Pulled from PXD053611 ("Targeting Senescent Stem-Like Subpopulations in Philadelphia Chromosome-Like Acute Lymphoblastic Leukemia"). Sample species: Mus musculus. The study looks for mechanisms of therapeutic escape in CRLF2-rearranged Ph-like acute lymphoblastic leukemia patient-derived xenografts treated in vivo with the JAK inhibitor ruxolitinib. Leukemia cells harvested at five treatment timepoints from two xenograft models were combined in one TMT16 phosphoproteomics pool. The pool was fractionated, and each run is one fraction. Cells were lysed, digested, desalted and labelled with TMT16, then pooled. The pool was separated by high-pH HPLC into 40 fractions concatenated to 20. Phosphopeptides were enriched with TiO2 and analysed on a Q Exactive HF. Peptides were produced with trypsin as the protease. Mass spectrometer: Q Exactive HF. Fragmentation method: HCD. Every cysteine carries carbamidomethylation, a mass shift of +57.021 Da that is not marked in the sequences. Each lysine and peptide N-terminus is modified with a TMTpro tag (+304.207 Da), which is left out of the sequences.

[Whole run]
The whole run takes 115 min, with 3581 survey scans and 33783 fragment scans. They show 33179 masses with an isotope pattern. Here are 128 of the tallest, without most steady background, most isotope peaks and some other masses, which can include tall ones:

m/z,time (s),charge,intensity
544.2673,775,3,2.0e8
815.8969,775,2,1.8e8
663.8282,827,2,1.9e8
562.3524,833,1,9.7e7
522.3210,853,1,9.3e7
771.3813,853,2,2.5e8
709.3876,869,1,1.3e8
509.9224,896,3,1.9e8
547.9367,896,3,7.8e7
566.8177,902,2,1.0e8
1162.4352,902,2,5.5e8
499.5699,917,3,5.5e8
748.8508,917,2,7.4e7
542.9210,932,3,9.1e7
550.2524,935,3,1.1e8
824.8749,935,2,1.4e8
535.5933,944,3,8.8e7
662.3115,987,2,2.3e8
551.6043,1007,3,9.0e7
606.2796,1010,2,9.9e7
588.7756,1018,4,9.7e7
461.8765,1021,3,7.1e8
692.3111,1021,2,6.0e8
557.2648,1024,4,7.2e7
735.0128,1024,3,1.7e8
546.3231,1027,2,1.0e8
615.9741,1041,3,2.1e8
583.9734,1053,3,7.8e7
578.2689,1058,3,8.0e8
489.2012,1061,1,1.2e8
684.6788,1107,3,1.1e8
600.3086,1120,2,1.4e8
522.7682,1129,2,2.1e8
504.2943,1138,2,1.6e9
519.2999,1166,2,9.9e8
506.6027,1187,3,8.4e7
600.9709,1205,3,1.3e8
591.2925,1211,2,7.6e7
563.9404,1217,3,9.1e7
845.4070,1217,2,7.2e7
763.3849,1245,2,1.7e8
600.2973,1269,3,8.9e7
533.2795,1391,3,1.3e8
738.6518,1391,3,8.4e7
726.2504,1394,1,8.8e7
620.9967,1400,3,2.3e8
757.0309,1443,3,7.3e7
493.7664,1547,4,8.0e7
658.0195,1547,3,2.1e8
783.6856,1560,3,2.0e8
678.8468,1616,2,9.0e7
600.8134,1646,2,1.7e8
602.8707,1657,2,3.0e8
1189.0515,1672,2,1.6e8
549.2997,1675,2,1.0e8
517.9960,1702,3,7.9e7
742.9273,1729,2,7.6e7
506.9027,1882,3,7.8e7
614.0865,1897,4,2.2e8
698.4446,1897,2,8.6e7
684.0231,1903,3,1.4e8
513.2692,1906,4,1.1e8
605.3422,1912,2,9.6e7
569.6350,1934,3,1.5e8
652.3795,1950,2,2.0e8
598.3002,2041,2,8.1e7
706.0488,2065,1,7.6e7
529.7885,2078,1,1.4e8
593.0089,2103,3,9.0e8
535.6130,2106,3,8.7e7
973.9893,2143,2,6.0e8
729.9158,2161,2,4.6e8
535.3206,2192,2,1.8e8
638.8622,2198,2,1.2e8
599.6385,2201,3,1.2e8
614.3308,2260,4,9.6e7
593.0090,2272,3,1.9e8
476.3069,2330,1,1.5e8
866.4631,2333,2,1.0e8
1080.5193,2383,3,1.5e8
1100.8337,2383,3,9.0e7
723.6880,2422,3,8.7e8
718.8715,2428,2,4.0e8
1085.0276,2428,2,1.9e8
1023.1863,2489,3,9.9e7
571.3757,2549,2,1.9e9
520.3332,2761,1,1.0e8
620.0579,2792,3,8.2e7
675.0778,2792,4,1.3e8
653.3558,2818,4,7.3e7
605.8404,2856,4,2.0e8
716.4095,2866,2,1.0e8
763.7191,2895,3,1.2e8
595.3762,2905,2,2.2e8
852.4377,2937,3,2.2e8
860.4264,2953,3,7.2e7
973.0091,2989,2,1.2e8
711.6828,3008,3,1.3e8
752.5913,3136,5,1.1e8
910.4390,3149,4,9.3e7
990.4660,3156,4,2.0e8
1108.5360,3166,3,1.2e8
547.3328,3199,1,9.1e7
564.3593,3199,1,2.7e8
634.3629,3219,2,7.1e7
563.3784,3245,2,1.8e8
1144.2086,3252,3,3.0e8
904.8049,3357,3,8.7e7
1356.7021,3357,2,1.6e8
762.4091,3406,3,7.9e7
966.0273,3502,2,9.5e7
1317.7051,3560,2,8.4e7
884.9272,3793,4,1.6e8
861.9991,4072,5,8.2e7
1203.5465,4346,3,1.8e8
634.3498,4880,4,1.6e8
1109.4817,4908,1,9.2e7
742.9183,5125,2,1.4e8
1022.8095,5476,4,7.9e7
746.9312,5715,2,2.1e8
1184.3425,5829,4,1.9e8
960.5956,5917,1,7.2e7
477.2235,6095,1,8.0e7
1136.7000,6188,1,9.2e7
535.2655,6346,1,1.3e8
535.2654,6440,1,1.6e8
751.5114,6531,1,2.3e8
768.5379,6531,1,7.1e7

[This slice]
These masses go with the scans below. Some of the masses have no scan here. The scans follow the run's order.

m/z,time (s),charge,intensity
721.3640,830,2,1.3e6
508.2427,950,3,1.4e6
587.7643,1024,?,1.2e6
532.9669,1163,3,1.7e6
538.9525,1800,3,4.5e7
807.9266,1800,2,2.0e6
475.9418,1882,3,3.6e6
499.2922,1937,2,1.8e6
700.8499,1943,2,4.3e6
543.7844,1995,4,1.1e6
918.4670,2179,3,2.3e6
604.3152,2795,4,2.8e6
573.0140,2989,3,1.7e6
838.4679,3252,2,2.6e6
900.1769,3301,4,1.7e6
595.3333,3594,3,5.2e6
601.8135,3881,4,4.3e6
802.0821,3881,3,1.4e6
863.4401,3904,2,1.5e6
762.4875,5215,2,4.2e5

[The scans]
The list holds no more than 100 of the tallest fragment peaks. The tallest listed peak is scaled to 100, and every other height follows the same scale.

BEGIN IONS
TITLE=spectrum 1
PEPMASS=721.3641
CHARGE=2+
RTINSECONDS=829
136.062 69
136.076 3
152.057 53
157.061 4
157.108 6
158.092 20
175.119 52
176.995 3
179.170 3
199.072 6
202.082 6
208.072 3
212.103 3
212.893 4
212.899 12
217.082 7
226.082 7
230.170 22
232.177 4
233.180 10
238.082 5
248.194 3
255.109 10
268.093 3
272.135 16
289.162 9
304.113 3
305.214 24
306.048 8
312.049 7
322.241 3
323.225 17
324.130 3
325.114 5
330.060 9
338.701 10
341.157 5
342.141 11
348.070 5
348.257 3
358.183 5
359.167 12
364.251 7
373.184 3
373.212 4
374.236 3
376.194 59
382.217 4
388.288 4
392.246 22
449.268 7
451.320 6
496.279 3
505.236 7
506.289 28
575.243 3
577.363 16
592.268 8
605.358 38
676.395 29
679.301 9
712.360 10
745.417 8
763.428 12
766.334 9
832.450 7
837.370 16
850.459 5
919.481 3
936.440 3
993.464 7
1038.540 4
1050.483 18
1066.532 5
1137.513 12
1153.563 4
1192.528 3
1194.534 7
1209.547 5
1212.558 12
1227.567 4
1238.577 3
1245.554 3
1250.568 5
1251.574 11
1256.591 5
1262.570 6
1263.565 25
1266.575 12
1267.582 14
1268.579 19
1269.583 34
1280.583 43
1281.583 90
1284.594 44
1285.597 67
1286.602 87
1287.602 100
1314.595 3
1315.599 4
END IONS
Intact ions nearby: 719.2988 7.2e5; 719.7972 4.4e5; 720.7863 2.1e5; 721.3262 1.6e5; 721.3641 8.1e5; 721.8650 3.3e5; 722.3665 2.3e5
Proposed peptide: SGGVASSSESNR (high)
Fragment assignments: 175.12: y1, 289.16: y2, 376.19: y3, 505.24: y4, 592.27: y5, 679.30: y6, 766.33: y7, 837.37: y8, 936.44: y9, 993.46: y10, 1050.48: y11, 392.25: b1, 449.27: b2, 506.29: b3, 605.36: b4, 676.40: b5, 763.43: b6, 850.46: b7, 1066.53: b9, 1153.56: b10, 157.11: y1-H2O, 158.09: y1-NH3, 272.14: y2-NH3, 358.18: y3-H2O, 359.17: y3-NH3, 575.24: y5-NH3, 745.42: b6-H2O, 832.45: b7-H2O, 919.48: b8-H2O, 364.25: a1, 577.36: a4, 1038.54: a9, 712.36: precursor-H2O++, 304.11: SSE internal, 305.21: intact tag

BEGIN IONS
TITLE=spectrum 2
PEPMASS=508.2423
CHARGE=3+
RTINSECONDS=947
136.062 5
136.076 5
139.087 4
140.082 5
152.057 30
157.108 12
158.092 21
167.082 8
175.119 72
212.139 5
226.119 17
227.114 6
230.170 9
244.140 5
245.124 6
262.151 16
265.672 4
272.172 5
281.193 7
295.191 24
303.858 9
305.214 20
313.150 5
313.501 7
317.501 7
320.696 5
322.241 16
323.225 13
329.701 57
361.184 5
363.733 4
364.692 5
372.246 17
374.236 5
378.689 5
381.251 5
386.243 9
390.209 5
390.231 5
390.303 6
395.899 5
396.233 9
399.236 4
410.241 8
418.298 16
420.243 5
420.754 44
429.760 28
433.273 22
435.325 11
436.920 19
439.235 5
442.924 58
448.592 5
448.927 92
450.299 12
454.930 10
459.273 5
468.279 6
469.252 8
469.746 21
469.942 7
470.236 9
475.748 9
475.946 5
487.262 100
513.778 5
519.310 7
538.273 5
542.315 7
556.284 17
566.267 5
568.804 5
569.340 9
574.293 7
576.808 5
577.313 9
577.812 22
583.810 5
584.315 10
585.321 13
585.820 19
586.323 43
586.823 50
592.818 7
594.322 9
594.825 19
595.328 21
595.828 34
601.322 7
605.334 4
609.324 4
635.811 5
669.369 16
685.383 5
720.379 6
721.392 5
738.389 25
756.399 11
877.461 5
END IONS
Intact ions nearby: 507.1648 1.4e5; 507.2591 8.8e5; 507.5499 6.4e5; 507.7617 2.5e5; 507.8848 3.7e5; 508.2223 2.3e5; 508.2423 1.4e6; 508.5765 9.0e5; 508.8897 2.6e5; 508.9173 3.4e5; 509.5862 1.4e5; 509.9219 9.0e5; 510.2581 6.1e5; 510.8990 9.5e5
Proposed peptide: QRS[Phospho]LS[Phospho]PQSR (high)
Fragment assignments: 175.12: y1, 262.15: y2, 390.21: y3, 487.26: y4, 433.27: b1, 295.19: b2++, 378.69: b3++, 157.11: y1-H2O, 158.09: y1-NH3, 244.14: y2-H2O, 245.12: y2-NH3, 469.25: y4-H2O, 470.24: y4-NH3, 556.28: y5-H3PO4, 669.37: y6-H3PO4, 329.70: b3-H3PO4++, 386.24: b4-H3PO4++, 469.75: b5-H3PO4++, 313.15: PQS internal, 305.21: intact tag

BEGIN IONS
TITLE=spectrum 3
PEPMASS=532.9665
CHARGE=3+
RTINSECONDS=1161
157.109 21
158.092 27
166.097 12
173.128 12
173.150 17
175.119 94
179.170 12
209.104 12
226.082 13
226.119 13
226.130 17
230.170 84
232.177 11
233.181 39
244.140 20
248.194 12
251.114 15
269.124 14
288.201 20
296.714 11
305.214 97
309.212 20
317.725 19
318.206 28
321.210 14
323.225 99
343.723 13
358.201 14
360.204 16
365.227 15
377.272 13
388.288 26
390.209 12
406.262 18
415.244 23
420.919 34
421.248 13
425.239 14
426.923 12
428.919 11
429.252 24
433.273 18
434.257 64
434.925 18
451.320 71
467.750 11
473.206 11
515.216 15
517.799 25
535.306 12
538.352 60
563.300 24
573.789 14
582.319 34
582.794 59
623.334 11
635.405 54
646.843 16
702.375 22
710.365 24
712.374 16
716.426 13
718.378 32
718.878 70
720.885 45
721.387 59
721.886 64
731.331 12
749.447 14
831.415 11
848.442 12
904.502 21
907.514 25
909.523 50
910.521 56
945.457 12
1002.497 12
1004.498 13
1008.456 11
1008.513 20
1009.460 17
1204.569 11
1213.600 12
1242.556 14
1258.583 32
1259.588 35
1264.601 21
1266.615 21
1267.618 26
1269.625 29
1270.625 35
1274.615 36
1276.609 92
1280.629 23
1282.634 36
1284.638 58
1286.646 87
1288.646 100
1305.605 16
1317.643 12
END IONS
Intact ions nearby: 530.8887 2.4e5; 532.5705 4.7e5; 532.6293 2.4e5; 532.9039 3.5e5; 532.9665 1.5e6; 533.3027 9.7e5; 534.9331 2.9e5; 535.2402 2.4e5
Proposed peptide: EERENPSK (high)
Fragment assignments: 451.32: y1, 538.35: y2, 635.41: y3, 318.21: y3++, 749.45: y4, 517.80: y6++, 582.32: y7++, 434.26: b1, 563.30: b2, 360.20: b3++, 848.44: b4, 573.79: b7++, 702.38: b3-NH3, 831.42: b4-NH3, 945.46: b5-NH3, 406.26: a1, 535.31: a2, 305.21: intact tag

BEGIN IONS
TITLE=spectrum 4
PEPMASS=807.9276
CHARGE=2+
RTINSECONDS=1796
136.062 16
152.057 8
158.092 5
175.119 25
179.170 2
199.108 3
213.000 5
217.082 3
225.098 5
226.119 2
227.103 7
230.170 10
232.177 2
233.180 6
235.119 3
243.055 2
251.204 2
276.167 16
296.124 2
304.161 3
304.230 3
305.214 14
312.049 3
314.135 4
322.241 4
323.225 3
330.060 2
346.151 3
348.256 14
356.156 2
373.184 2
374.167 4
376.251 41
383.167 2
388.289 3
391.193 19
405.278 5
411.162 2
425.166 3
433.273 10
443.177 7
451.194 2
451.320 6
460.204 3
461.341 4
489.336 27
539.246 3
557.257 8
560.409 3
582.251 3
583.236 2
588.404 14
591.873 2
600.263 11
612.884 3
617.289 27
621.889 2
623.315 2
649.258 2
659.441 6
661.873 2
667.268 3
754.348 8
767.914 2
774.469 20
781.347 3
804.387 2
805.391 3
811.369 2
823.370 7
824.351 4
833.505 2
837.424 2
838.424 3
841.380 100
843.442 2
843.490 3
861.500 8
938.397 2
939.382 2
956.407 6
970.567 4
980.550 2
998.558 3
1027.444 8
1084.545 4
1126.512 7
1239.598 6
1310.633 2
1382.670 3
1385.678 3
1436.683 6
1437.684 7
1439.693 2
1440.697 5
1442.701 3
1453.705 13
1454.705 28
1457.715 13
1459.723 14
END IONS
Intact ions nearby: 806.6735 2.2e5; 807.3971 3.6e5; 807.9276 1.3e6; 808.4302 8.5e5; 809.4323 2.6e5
Proposed peptide: ALVADSHPESER (high)
Fragment assignments: 175.12: y1, 304.16: y2, 391.19: y3, 617.29: y5, 754.35: y6, 841.38: y7, 956.41: y8, 1027.44: y9, 1126.51: y10, 1239.60: y11, 376.25: b1, 489.34: b2, 588.40: b3, 659.44: b4, 774.47: b5, 861.50: b6, 998.56: b7, 158.09: y1-NH3, 373.18: y3-H2O, 374.17: y3-NH3, 600.26: y5-NH3, 823.37: y7-H2O, 824.35: y7-NH3, 938.40: y8-H2O, 939.38: y8-NH3, 843.49: b6-H2O, 980.55: b7-H2O, 348.26: a1, 461.34: a2, 560.41: a3, 833.51: a6, 970.57: a7, 199.11: PE-CO internal, 217.08: ES internal, 225.10: SH internal, 227.10: PE internal, 235.12: HP internal, 296.12: PES-H2O internal, 314.14: PES internal, 411.16: ADSH internal, 443.18: PESE internal, 451.19: SHPE internal, 305.21: intact tag

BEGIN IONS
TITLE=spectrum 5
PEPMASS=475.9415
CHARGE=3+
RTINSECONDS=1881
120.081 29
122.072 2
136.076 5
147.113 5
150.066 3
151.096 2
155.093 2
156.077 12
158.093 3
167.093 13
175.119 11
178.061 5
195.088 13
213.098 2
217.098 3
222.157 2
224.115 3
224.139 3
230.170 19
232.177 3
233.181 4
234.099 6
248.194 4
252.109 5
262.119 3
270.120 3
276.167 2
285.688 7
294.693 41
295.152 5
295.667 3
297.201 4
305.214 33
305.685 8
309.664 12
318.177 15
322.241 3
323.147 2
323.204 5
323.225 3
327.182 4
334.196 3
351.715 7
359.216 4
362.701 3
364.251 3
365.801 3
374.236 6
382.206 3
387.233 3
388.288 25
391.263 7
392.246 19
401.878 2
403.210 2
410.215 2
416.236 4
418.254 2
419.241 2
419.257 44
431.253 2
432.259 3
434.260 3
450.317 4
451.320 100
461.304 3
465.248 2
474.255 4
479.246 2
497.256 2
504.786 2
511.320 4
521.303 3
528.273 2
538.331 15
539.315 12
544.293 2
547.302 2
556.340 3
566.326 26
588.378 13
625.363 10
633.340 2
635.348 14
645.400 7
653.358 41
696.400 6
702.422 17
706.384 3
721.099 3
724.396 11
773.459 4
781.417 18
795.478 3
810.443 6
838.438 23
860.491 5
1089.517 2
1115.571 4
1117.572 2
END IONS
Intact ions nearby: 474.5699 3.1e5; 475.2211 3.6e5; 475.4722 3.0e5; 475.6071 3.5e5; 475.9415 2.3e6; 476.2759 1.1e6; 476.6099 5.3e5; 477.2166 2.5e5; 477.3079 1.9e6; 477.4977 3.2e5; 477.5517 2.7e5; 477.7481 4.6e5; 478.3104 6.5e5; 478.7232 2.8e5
Proposed peptide: SFNAGGHK (high)
Fragment assignments: 451.32: y1, 588.38: y2, 294.69: y2++, 645.40: y3, 323.20: y3++, 702.42: y4, 351.72: y4++, 773.46: y5, 387.23: y5++, 392.25: b1, 539.32: b2, 653.36: b3, 724.40: b4, 781.42: b5, 838.44: b6, 521.30: b2-H2O, 635.35: b3-H2O, 706.38: b4-H2O, 479.25: b7-H2O++, 364.25: a1, 511.32: a2, 625.36: a3, 696.40: a4, 810.44: a6, 167.09: GH-CO internal, 195.09: GH internal, 252.11: GGH internal, 262.12: FN internal, 323.15: AGGH internal, 120.08: F immonium, 305.21: intact tag

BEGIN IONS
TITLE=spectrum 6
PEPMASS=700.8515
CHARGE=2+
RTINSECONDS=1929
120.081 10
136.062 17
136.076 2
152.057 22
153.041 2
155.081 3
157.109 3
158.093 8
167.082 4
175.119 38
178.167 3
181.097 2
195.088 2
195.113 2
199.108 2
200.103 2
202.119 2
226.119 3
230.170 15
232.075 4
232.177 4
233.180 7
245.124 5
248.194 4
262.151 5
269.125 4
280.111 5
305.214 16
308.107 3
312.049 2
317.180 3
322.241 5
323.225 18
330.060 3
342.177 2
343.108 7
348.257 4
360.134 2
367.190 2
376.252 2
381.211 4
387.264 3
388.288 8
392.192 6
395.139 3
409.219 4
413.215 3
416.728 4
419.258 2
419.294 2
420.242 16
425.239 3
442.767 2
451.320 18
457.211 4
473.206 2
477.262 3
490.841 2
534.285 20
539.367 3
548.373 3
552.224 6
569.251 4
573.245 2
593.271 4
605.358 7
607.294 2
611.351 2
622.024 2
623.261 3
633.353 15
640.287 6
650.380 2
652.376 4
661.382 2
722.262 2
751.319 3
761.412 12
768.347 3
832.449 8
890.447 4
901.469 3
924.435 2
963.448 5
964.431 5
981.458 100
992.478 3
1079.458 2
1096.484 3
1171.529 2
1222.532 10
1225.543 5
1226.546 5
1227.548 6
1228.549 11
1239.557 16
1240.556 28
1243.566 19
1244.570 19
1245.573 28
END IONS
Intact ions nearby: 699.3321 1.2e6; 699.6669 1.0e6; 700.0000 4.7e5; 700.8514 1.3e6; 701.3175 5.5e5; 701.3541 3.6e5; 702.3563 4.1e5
Proposed peptide: DGGVQACFSR (high)
Fragment assignments: 175.12: y1, 262.15: y2, 409.22: y3, 569.25: y4, 640.29: y5, 768.35: y6, 924.44: y8, 981.46: y9, 420.24: b1, 477.26: b2, 534.29: b3, 633.35: b4, 761.41: b5, 832.45: b6, 992.48: b7, 157.11: y1-H2O, 158.09: y1-NH3, 245.12: y2-NH3, 392.19: y3-NH3, 552.22: y4-NH3, 623.26: y5-NH3, 751.32: y6-NH3, 963.45: y9-H2O, 964.43: y9-NH3, 605.36: a4, 342.18: GGVQ internal, 360.13: QAC internal, 395.14: CFS internal, 120.08: F immonium, 305.21: intact tag

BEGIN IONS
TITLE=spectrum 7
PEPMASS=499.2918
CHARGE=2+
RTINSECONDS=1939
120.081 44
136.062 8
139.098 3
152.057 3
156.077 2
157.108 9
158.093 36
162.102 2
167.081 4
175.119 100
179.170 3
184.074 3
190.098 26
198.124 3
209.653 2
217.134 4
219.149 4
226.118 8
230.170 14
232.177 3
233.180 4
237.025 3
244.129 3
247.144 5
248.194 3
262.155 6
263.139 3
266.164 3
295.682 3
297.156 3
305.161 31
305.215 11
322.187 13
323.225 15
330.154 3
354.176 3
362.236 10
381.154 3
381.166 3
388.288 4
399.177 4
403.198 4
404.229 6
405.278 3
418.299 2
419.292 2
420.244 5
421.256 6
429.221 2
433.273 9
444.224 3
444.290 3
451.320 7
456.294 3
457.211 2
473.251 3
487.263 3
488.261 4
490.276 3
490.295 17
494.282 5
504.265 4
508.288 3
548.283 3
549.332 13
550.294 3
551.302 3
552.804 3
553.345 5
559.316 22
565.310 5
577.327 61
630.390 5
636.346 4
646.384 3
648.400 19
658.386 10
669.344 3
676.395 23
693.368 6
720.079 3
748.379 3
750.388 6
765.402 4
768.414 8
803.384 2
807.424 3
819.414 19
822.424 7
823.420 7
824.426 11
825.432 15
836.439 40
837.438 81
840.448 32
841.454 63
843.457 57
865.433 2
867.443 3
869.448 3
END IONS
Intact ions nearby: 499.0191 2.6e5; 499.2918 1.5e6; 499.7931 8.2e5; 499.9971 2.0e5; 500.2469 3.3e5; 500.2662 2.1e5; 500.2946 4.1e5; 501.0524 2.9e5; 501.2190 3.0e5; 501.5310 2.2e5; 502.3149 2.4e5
Proposed peptide: GAGSVFR (high)
Fragment assignments: 175.12: y1, 322.19: y2, 421.26: y3, 508.29: y4, 565.31: y5, 636.35: y6, 362.24: b1, 433.27: b2, 490.30: b3, 577.33: b4, 676.40: b5, 157.11: y1-H2O, 158.09: y1-NH3, 305.16: y2-NH3, 404.23: y3-NH3, 490.28: y4-H2O, 548.28: y5-NH3, 559.32: b4-H2O, 658.39: b5-H2O, 405.28: a2, 549.33: a4, 648.40: a5, 226.12: GSV-H2O internal, 244.13: GSV internal, 120.08: F immonium, 305.22: intact tag

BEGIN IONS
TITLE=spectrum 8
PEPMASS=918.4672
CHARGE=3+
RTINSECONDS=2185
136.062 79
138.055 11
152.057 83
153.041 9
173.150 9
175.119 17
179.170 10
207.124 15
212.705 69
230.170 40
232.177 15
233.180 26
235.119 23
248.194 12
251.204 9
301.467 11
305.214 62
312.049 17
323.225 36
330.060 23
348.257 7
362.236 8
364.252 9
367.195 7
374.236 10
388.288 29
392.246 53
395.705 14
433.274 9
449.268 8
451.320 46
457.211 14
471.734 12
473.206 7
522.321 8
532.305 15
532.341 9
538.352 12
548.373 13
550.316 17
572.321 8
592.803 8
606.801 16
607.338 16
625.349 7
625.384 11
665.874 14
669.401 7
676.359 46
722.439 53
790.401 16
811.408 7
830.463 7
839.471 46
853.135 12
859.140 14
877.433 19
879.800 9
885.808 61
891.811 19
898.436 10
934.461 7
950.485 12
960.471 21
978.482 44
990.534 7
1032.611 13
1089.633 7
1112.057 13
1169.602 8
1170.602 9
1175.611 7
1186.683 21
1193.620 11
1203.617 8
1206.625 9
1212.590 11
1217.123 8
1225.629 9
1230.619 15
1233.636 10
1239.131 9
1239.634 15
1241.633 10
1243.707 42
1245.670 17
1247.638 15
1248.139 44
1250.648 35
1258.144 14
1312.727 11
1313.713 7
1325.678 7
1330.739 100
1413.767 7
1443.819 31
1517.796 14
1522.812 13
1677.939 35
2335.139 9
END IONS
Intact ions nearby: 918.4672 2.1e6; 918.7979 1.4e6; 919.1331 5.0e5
Proposed peptide: SGTGS[Phospho]GGSTPHISGPGPGRPSSK (high)
Fragment assignments: 451.32: y1, 538.35: y2, 625.38: y3, 722.44: y4, 1032.61: y7, 1089.63: y8, 1186.68: y9, 1243.71: y10, 1330.74: y11, 665.87: y11++, 1443.82: y12, 1677.94: y14, 839.47: y14++, 990.53: y18++, 392.25: b1, 449.27: b2, 550.32: b3, 607.34: b4, 1312.73: y11-H2O, 1313.71: y11-NH3, 830.46: y14-H2O++, 532.31: b3-H2O, 676.36: b5-H3PO4, 790.40: b7-H3PO4, 877.43: b8-H3PO4, 978.48: b9-H3PO4, 1212.59: b11-H3PO4, 606.80: b11-H3PO4++, 1325.68: b12-H3PO4, 364.25: a1, 522.32: a3, 885.81: precursor-H3PO4+++, 207.12: PH-CO internal, 235.12: PH internal, 305.21: intact tag

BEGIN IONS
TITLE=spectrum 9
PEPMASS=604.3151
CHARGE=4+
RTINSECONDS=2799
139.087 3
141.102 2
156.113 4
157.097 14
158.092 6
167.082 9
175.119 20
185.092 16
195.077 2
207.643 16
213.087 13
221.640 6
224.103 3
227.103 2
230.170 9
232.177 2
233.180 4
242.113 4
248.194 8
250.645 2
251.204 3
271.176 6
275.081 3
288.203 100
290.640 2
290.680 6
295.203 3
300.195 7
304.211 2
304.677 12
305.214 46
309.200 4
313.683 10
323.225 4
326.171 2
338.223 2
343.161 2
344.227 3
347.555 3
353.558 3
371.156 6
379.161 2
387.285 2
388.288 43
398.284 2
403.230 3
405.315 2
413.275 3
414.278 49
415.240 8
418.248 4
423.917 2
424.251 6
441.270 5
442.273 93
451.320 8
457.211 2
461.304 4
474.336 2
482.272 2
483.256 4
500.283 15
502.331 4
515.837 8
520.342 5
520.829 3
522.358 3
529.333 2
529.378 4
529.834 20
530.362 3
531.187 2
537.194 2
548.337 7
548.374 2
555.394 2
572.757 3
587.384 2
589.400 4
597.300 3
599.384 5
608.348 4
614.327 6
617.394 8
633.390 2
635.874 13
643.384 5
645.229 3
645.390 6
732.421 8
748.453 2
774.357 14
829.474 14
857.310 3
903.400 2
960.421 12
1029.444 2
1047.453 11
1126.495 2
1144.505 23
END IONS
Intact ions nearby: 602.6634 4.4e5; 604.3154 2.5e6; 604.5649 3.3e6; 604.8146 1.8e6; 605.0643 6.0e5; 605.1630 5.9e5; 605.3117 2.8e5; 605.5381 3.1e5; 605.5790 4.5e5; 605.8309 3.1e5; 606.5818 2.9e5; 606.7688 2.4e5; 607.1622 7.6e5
Proposed peptide: HPSKPDPSGECNPDLR (high)
Fragment assignments: 175.12: y1, 288.20: y2, 403.23: y3, 500.28: y4, 250.65: y4++, 614.33: y5, 774.36: y6, 903.40: y7, 960.42: y8, 1047.45: y9, 1144.51: y10, 572.76: y10++, 442.27: b1, 221.64: b1++, 313.68: b3++, 529.83: b4++, 353.56: b4+++, 635.87: b6++, 424.25: b6+++, 158.09: y1-NH3, 271.18: y2-NH3, 482.27: y4-H2O, 483.26: y4-NH3, 597.30: y5-NH3, 1029.44: y9-H2O, 1126.50: y10-H2O, 608.35: b3-H2O, 304.68: b3-H2O++, 520.83: b4-H2O++, 414.28: a1, 157.10: PS-CO internal, 167.08: PS-H2O internal, 185.09: PS internal, 213.09: PD internal, 224.10: PSG-H2O internal, 242.11: PSG internal, 275.08: CN internal, 326.17: PDL internal, 371.16: PSGE internal, 502.33: SK-H2O internal, 520.34: SK internal, 530.36: KP internal, 531.19: PSGEC internal, 599.38: PSK-H2O internal, 617.39: PSK internal, 645.23: PSGECN internal, 645.39: KPD internal, 732.42: SKPD internal, 829.47: PSKPD internal, 305.21: intact tag

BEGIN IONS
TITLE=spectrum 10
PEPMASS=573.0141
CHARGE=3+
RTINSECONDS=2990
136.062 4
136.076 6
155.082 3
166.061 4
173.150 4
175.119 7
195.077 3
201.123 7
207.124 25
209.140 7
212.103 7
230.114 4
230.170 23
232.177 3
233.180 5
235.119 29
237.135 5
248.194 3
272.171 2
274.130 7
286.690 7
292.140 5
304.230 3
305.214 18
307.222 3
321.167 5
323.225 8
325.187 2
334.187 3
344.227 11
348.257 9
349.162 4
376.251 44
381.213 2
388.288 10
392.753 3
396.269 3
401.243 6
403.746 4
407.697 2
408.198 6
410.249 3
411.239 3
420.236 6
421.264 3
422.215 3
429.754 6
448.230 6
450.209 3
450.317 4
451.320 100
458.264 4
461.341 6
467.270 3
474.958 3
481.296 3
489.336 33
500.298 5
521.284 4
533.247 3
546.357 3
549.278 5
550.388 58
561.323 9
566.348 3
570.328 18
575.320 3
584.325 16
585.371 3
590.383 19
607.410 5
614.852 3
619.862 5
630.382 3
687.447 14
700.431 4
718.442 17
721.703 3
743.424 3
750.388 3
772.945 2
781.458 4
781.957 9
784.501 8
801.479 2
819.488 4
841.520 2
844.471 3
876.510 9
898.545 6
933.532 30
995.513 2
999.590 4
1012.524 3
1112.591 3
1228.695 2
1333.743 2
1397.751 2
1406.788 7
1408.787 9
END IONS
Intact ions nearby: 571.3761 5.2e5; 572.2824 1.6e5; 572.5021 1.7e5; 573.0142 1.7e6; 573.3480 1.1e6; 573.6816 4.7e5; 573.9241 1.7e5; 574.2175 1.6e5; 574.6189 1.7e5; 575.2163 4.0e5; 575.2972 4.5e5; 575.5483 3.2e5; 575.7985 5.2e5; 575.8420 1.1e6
Proposed peptide: ALTQTGGPHVK (high)
Fragment assignments: 451.32: y1, 550.39: y2, 687.45: y3, 344.23: y3++, 784.50: y4, 392.75: y4++, 841.52: y5, 421.26: y5++, 898.55: y6, 999.59: y7, 500.30: y7++, 1228.70: y9, 614.85: y9++, 376.25: b1, 489.34: b2, 590.38: b3, 718.44: b4, 819.49: b5, 876.51: b6, 933.53: b7, 584.33: b9++, 700.43: b4-H2O, 801.48: b5-H2O, 575.32: b9-H2O++, 348.26: a1, 461.34: a2, 155.08: GP internal, 207.12: PH-CO internal, 209.14: HV-CO internal, 212.10: GGP internal, 230.11: TQ internal, 235.12: PH internal, 237.14: HV internal, 292.14: GPH internal, 334.19: PHV internal, 349.16: GGPH internal, 305.21: intact tag

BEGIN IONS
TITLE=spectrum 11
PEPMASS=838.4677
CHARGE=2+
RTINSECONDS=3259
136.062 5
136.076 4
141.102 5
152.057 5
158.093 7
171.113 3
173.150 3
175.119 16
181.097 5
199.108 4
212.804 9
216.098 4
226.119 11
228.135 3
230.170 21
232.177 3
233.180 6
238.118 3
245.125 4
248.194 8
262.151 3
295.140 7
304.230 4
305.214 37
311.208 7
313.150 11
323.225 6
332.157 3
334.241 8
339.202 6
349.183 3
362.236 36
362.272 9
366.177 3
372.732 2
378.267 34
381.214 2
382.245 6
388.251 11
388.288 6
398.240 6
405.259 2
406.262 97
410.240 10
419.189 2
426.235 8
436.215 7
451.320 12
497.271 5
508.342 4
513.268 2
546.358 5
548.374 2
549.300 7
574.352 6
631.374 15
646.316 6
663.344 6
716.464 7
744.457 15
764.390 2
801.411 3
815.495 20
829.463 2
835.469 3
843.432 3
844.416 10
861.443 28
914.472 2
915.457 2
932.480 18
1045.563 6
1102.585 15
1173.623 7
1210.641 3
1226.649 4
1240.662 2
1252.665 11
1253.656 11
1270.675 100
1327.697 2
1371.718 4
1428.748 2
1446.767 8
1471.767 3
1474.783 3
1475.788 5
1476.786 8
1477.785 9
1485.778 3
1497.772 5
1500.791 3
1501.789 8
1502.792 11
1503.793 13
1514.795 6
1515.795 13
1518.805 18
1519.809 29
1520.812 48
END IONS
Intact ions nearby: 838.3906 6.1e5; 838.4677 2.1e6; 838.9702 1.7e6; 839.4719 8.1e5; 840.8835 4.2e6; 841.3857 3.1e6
Proposed peptide: TPAGLAPTNLSSSR (high)
Fragment assignments: 175.12: y1, 262.15: y2, 349.18: y3, 436.22: y4, 549.30: y5, 663.34: y6, 764.39: y7, 861.44: y8, 932.48: y9, 1045.56: y10, 1102.59: y11, 1173.62: y12, 1270.68: y13, 406.26: b1, 574.35: b3, 631.37: b4, 744.46: b5, 815.50: b6, 158.09: y1-NH3, 245.13: y2-NH3, 332.16: y3-NH3, 419.19: y4-NH3, 646.32: y6-NH3, 843.43: y8-H2O, 844.42: y8-NH3, 914.47: y9-H2O, 915.46: y9-NH3, 1252.67: y13-H2O, 1253.66: y13-NH3, 378.27: a1, 546.36: a3, 716.46: a5, 829.46: precursor-H2O++, 171.11: GL internal, 181.10: PT-H2O internal, 199.11: PT internal, 216.10: TN internal, 226.12: PAG internal, 228.14: NL internal, 295.14: PTN-H2O internal, 313.15: PTN internal, 339.20: PAGL internal, 410.24: PAGLA internal, 426.24: PTNL internal, 513.27: PTNLS internal, 305.21: intact tag

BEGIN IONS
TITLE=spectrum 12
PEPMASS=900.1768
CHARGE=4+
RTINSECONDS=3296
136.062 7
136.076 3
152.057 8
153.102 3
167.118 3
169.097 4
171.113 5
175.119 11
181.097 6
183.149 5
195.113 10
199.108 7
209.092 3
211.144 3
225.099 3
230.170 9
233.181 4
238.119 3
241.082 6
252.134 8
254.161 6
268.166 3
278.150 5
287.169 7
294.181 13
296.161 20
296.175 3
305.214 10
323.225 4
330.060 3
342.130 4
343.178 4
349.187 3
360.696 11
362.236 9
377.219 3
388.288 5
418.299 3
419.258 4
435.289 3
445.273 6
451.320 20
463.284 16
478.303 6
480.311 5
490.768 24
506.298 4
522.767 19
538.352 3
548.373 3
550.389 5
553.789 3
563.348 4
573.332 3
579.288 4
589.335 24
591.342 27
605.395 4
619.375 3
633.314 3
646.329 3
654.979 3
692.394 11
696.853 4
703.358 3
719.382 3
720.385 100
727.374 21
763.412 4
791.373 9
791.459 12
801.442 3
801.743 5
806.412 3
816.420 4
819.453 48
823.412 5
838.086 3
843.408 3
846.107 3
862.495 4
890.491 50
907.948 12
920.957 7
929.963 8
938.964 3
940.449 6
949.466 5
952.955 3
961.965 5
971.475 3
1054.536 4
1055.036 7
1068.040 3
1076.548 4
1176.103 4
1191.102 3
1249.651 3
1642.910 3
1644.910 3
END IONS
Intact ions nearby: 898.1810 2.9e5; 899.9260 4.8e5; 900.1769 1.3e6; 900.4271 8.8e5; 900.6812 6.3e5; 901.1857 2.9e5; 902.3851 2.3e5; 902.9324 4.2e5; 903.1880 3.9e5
Proposed peptide: GTQEVAPPT[Phospho]PLTPTSHTANTS[Phospho]PRPVSGM[Oxidation]ER isolated at M+1 (very low) / GTQEVAPPTPLT[Phospho]PTSHTANTS[Phospho]PRPVSGM[Oxidation]ER isolated at M+1 (very low) / GTQEVAPPT[Phospho]PLTPTS[Phospho]HTANTSPRPVSGM[Oxidation]ER isolated at M+1 (very low) / GTQEVAPPTPLT[Phospho]PTS[Phospho]HTANTSPRPVSGM[Oxidation]ER isolated at M+1 (very low)
Fragment assignments (first sequence): 175.12: y1, 791.37: y7, 522.77: y9++, 362.24: b1, 463.28: b2, 591.34: b3, 720.39: b4, 819.45: b5, 890.49: b6, 727.37: y7-CH4SO, 490.77: y9-CH4SO++, 961.97: y18-H3PO4++, 445.27: b2-H2O, 573.33: b3-H2O, 703.36: b4-NH3, 801.44: b5-H2O, 435.29: a2, 563.35: a3, 692.39: a4, 791.46: a5, 862.50: a6, 268.17: VAP internal, 305.21: intact tag

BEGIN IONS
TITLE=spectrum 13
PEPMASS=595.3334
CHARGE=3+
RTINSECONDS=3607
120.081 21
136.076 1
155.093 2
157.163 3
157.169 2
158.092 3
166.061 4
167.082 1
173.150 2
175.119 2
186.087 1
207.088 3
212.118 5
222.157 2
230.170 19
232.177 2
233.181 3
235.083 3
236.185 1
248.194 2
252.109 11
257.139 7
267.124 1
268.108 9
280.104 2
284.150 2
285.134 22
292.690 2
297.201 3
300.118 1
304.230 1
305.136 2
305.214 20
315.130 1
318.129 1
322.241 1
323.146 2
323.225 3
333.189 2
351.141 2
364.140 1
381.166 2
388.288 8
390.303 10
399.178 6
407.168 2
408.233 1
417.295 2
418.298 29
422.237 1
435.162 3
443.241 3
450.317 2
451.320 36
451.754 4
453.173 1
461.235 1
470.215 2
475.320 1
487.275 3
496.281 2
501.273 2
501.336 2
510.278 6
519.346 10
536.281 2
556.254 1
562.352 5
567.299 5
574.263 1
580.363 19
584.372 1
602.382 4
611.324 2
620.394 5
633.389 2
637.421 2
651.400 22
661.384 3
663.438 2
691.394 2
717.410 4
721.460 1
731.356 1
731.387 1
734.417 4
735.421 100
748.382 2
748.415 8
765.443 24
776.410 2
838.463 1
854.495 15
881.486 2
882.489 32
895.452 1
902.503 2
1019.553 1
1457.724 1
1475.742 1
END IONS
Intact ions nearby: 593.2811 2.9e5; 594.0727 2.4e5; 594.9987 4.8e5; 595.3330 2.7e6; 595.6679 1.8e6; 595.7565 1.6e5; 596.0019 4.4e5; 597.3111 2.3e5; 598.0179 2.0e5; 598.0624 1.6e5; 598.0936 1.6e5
Proposed peptide: LTTDFHNAEK (high)
Fragment assignments: 451.32: y1, 580.36: y2, 651.40: y3, 765.44: y4, 902.50: y5, 451.75: y5++, 418.30: b1, 519.35: b2, 620.39: b3, 735.42: b4, 882.49: b5, 1019.55: b6, 510.28: b6++, 567.30: b7++, 562.35: y2-H2O, 633.39: y3-H2O, 748.42: y4-NH3, 443.24: y5-NH3++, 501.34: b2-H2O, 602.38: b3-H2O, 717.41: b4-H2O, 501.27: b6-H2O++, 390.30: a1, 854.50: a5, 158.09: NA-CO internal, 186.09: NA internal, 252.11: HN internal, 257.14: FH-CO internal, 285.13: FH internal, 300.12: TTD-H2O internal, 315.13: NAE internal, 318.13: TTD internal, 323.15: HNA internal, 399.18: FHN internal, 470.22: FHNA internal, 120.08: F immonium, 305.21: intact tag

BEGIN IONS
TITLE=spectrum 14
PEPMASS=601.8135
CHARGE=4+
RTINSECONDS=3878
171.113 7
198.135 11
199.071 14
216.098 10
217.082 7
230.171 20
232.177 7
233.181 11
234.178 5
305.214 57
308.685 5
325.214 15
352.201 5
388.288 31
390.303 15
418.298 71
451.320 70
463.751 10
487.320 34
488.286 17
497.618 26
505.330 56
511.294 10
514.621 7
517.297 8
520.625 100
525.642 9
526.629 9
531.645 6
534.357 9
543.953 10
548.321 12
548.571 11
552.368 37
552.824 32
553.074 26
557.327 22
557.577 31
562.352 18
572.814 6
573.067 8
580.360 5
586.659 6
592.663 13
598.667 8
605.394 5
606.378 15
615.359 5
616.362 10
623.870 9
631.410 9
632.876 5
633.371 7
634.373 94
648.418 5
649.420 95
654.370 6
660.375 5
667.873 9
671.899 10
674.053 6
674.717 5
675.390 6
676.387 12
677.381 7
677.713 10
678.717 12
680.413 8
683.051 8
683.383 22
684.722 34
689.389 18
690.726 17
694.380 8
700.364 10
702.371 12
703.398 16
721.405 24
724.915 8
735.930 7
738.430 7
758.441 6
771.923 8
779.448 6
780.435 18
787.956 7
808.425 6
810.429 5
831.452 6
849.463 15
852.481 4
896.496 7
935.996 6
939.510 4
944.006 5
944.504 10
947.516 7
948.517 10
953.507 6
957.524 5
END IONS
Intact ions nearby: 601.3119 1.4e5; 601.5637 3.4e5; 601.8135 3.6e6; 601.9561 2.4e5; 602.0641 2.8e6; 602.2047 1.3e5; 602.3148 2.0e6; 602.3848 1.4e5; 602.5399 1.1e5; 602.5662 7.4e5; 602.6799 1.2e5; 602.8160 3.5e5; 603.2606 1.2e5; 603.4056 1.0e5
Proposed peptide: LSESQLS[Phospho]FRRS[Phospho]PTK (fairly high)
Fragment assignments: 451.32: y1, 552.37: y2, 649.42: y3, 325.21: y3++, 418.30: b1, 505.33: b2, 634.37: b3, 721.41: b4, 849.46: b5, 534.36: y2-H2O, 631.41: y3-H2O, 487.32: b2-H2O, 616.36: b3-H2O, 703.40: b4-H2O, 831.45: b5-H2O, 667.87: b9-H3PO4++, 390.30: a1, 606.38: a3, 305.21: intact tag

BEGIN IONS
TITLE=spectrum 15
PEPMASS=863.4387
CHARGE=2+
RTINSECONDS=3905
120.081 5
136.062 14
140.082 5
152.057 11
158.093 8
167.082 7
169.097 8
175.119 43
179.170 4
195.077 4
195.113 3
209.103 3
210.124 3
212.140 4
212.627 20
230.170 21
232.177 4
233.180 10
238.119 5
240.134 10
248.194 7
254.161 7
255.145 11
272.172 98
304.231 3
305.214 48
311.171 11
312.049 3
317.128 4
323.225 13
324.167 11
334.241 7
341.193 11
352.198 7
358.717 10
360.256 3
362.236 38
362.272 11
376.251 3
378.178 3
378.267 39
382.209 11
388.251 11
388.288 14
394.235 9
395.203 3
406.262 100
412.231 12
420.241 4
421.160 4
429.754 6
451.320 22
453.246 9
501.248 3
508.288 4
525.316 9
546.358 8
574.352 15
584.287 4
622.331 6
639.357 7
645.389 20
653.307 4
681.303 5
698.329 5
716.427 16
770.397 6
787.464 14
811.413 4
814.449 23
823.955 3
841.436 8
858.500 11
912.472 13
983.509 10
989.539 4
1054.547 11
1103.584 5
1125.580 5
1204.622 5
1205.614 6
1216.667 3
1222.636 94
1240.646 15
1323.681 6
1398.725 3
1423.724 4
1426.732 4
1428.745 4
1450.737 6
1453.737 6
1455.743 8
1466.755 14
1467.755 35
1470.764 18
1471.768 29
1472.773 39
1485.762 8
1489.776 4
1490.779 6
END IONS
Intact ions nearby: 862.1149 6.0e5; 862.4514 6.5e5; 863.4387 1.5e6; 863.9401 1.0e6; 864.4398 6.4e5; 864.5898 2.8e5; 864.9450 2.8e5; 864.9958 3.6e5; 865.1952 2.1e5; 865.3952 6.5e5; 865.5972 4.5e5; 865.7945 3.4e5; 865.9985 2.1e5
Proposed peptide: TPAAAAAMNLAS[Phospho]PR (high)
Fragment assignments: 175.12: y1, 272.17: y2, 406.26: b1, 574.35: b3, 645.39: b4, 716.43: b5, 787.46: b6, 858.50: b7, 989.54: b8, 1103.58: b9, 1216.67: b10, 158.09: y1-NH3, 254.16: y2-H2O, 255.15: y2-NH3, 341.19: y3-H3PO4, 421.16: y3-H2O, 412.23: y4-H3PO4, 525.32: y5-H3PO4, 639.36: y6-H3PO4, 770.40: y7-H3PO4, 841.44: y8-H3PO4, 912.47: y9-H3PO4, 983.51: y10-H3PO4, 1054.55: y11-H3PO4, 1125.58: y12-H3PO4, 1222.64: y13-H3PO4, 378.27: a1, 546.36: a3, 814.45: precursor-H3PO4++, 169.10: PA internal, 240.13: PAA internal, 311.17: PAAA internal, 317.13: AMN internal, 382.21: PAAAA internal, 453.25: PAAAAA internal, 305.21: intact tag

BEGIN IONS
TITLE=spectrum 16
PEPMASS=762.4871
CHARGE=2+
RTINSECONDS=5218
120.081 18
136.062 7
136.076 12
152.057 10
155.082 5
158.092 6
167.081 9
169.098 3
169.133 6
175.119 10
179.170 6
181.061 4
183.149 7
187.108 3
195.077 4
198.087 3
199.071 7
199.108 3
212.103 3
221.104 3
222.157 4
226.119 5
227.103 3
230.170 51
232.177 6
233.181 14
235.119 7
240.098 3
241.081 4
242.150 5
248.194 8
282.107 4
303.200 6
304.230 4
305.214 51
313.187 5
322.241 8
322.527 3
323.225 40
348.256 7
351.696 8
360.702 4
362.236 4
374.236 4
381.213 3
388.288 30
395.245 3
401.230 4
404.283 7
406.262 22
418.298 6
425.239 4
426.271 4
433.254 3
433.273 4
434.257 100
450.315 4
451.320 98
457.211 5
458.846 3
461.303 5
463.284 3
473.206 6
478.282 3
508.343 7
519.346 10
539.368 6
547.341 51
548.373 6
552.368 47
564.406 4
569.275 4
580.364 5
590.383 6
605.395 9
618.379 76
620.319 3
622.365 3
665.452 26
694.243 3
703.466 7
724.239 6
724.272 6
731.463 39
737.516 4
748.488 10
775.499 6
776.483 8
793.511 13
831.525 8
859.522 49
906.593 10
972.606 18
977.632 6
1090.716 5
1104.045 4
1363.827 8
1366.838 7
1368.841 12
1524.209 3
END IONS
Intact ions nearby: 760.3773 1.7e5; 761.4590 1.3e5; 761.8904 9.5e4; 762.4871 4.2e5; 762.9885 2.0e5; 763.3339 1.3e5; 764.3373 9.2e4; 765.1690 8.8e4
Proposed peptide: ELALQITK (high)
Fragment assignments: 451.32: y1, 552.37: y2, 665.45: y3, 793.51: y4, 906.59: y5, 977.63: y6, 1090.72: y7, 434.26: b1, 547.34: b2, 618.38: b3, 731.46: b4, 859.52: b5, 972.61: b6, 775.50: y4-H2O, 776.48: y4-NH3, 406.26: a1, 519.35: a2, 590.38: a3, 703.47: a4, 831.53: a5, 242.15: LQ internal, 313.19: ALQ internal, 426.27: LALQ internal, 305.21: intact tag

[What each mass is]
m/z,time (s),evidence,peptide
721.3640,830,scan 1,SGGVASSSESNR
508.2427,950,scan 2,QRS[Phospho]LS[Phospho]PQSR
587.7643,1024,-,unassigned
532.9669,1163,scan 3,EERENPSK
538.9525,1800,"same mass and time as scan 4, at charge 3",ALVADSHPESER
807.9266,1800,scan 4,ALVADSHPESER
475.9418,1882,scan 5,SFNAGGHK
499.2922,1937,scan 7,GAGSVFR
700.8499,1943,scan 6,DGGVQACFSR
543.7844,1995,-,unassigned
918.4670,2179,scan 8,SGTGS[Phospho]GGSTPHISGPGPGRPSSK
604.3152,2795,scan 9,HPSKPDPSGECNPDLR
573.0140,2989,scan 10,ALTQTGGPHVK
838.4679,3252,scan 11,TPAGLAPTNLSSSR
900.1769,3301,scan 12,GTQEVAPPT[Phospho]PLTPTSHTANTS[Phospho]PRPVSGM[Oxidation]ER isolated at M+1 (only a guess)
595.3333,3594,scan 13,LTTDFHNAEK
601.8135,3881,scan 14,LSESQLS[Phospho]FRRS[Phospho]PTK
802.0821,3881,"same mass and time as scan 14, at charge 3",LSESQLS[Phospho]FRRS[Phospho]PTK
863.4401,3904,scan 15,TPAAAAAMNLAS[Phospho]PR
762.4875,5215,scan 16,ELALQITK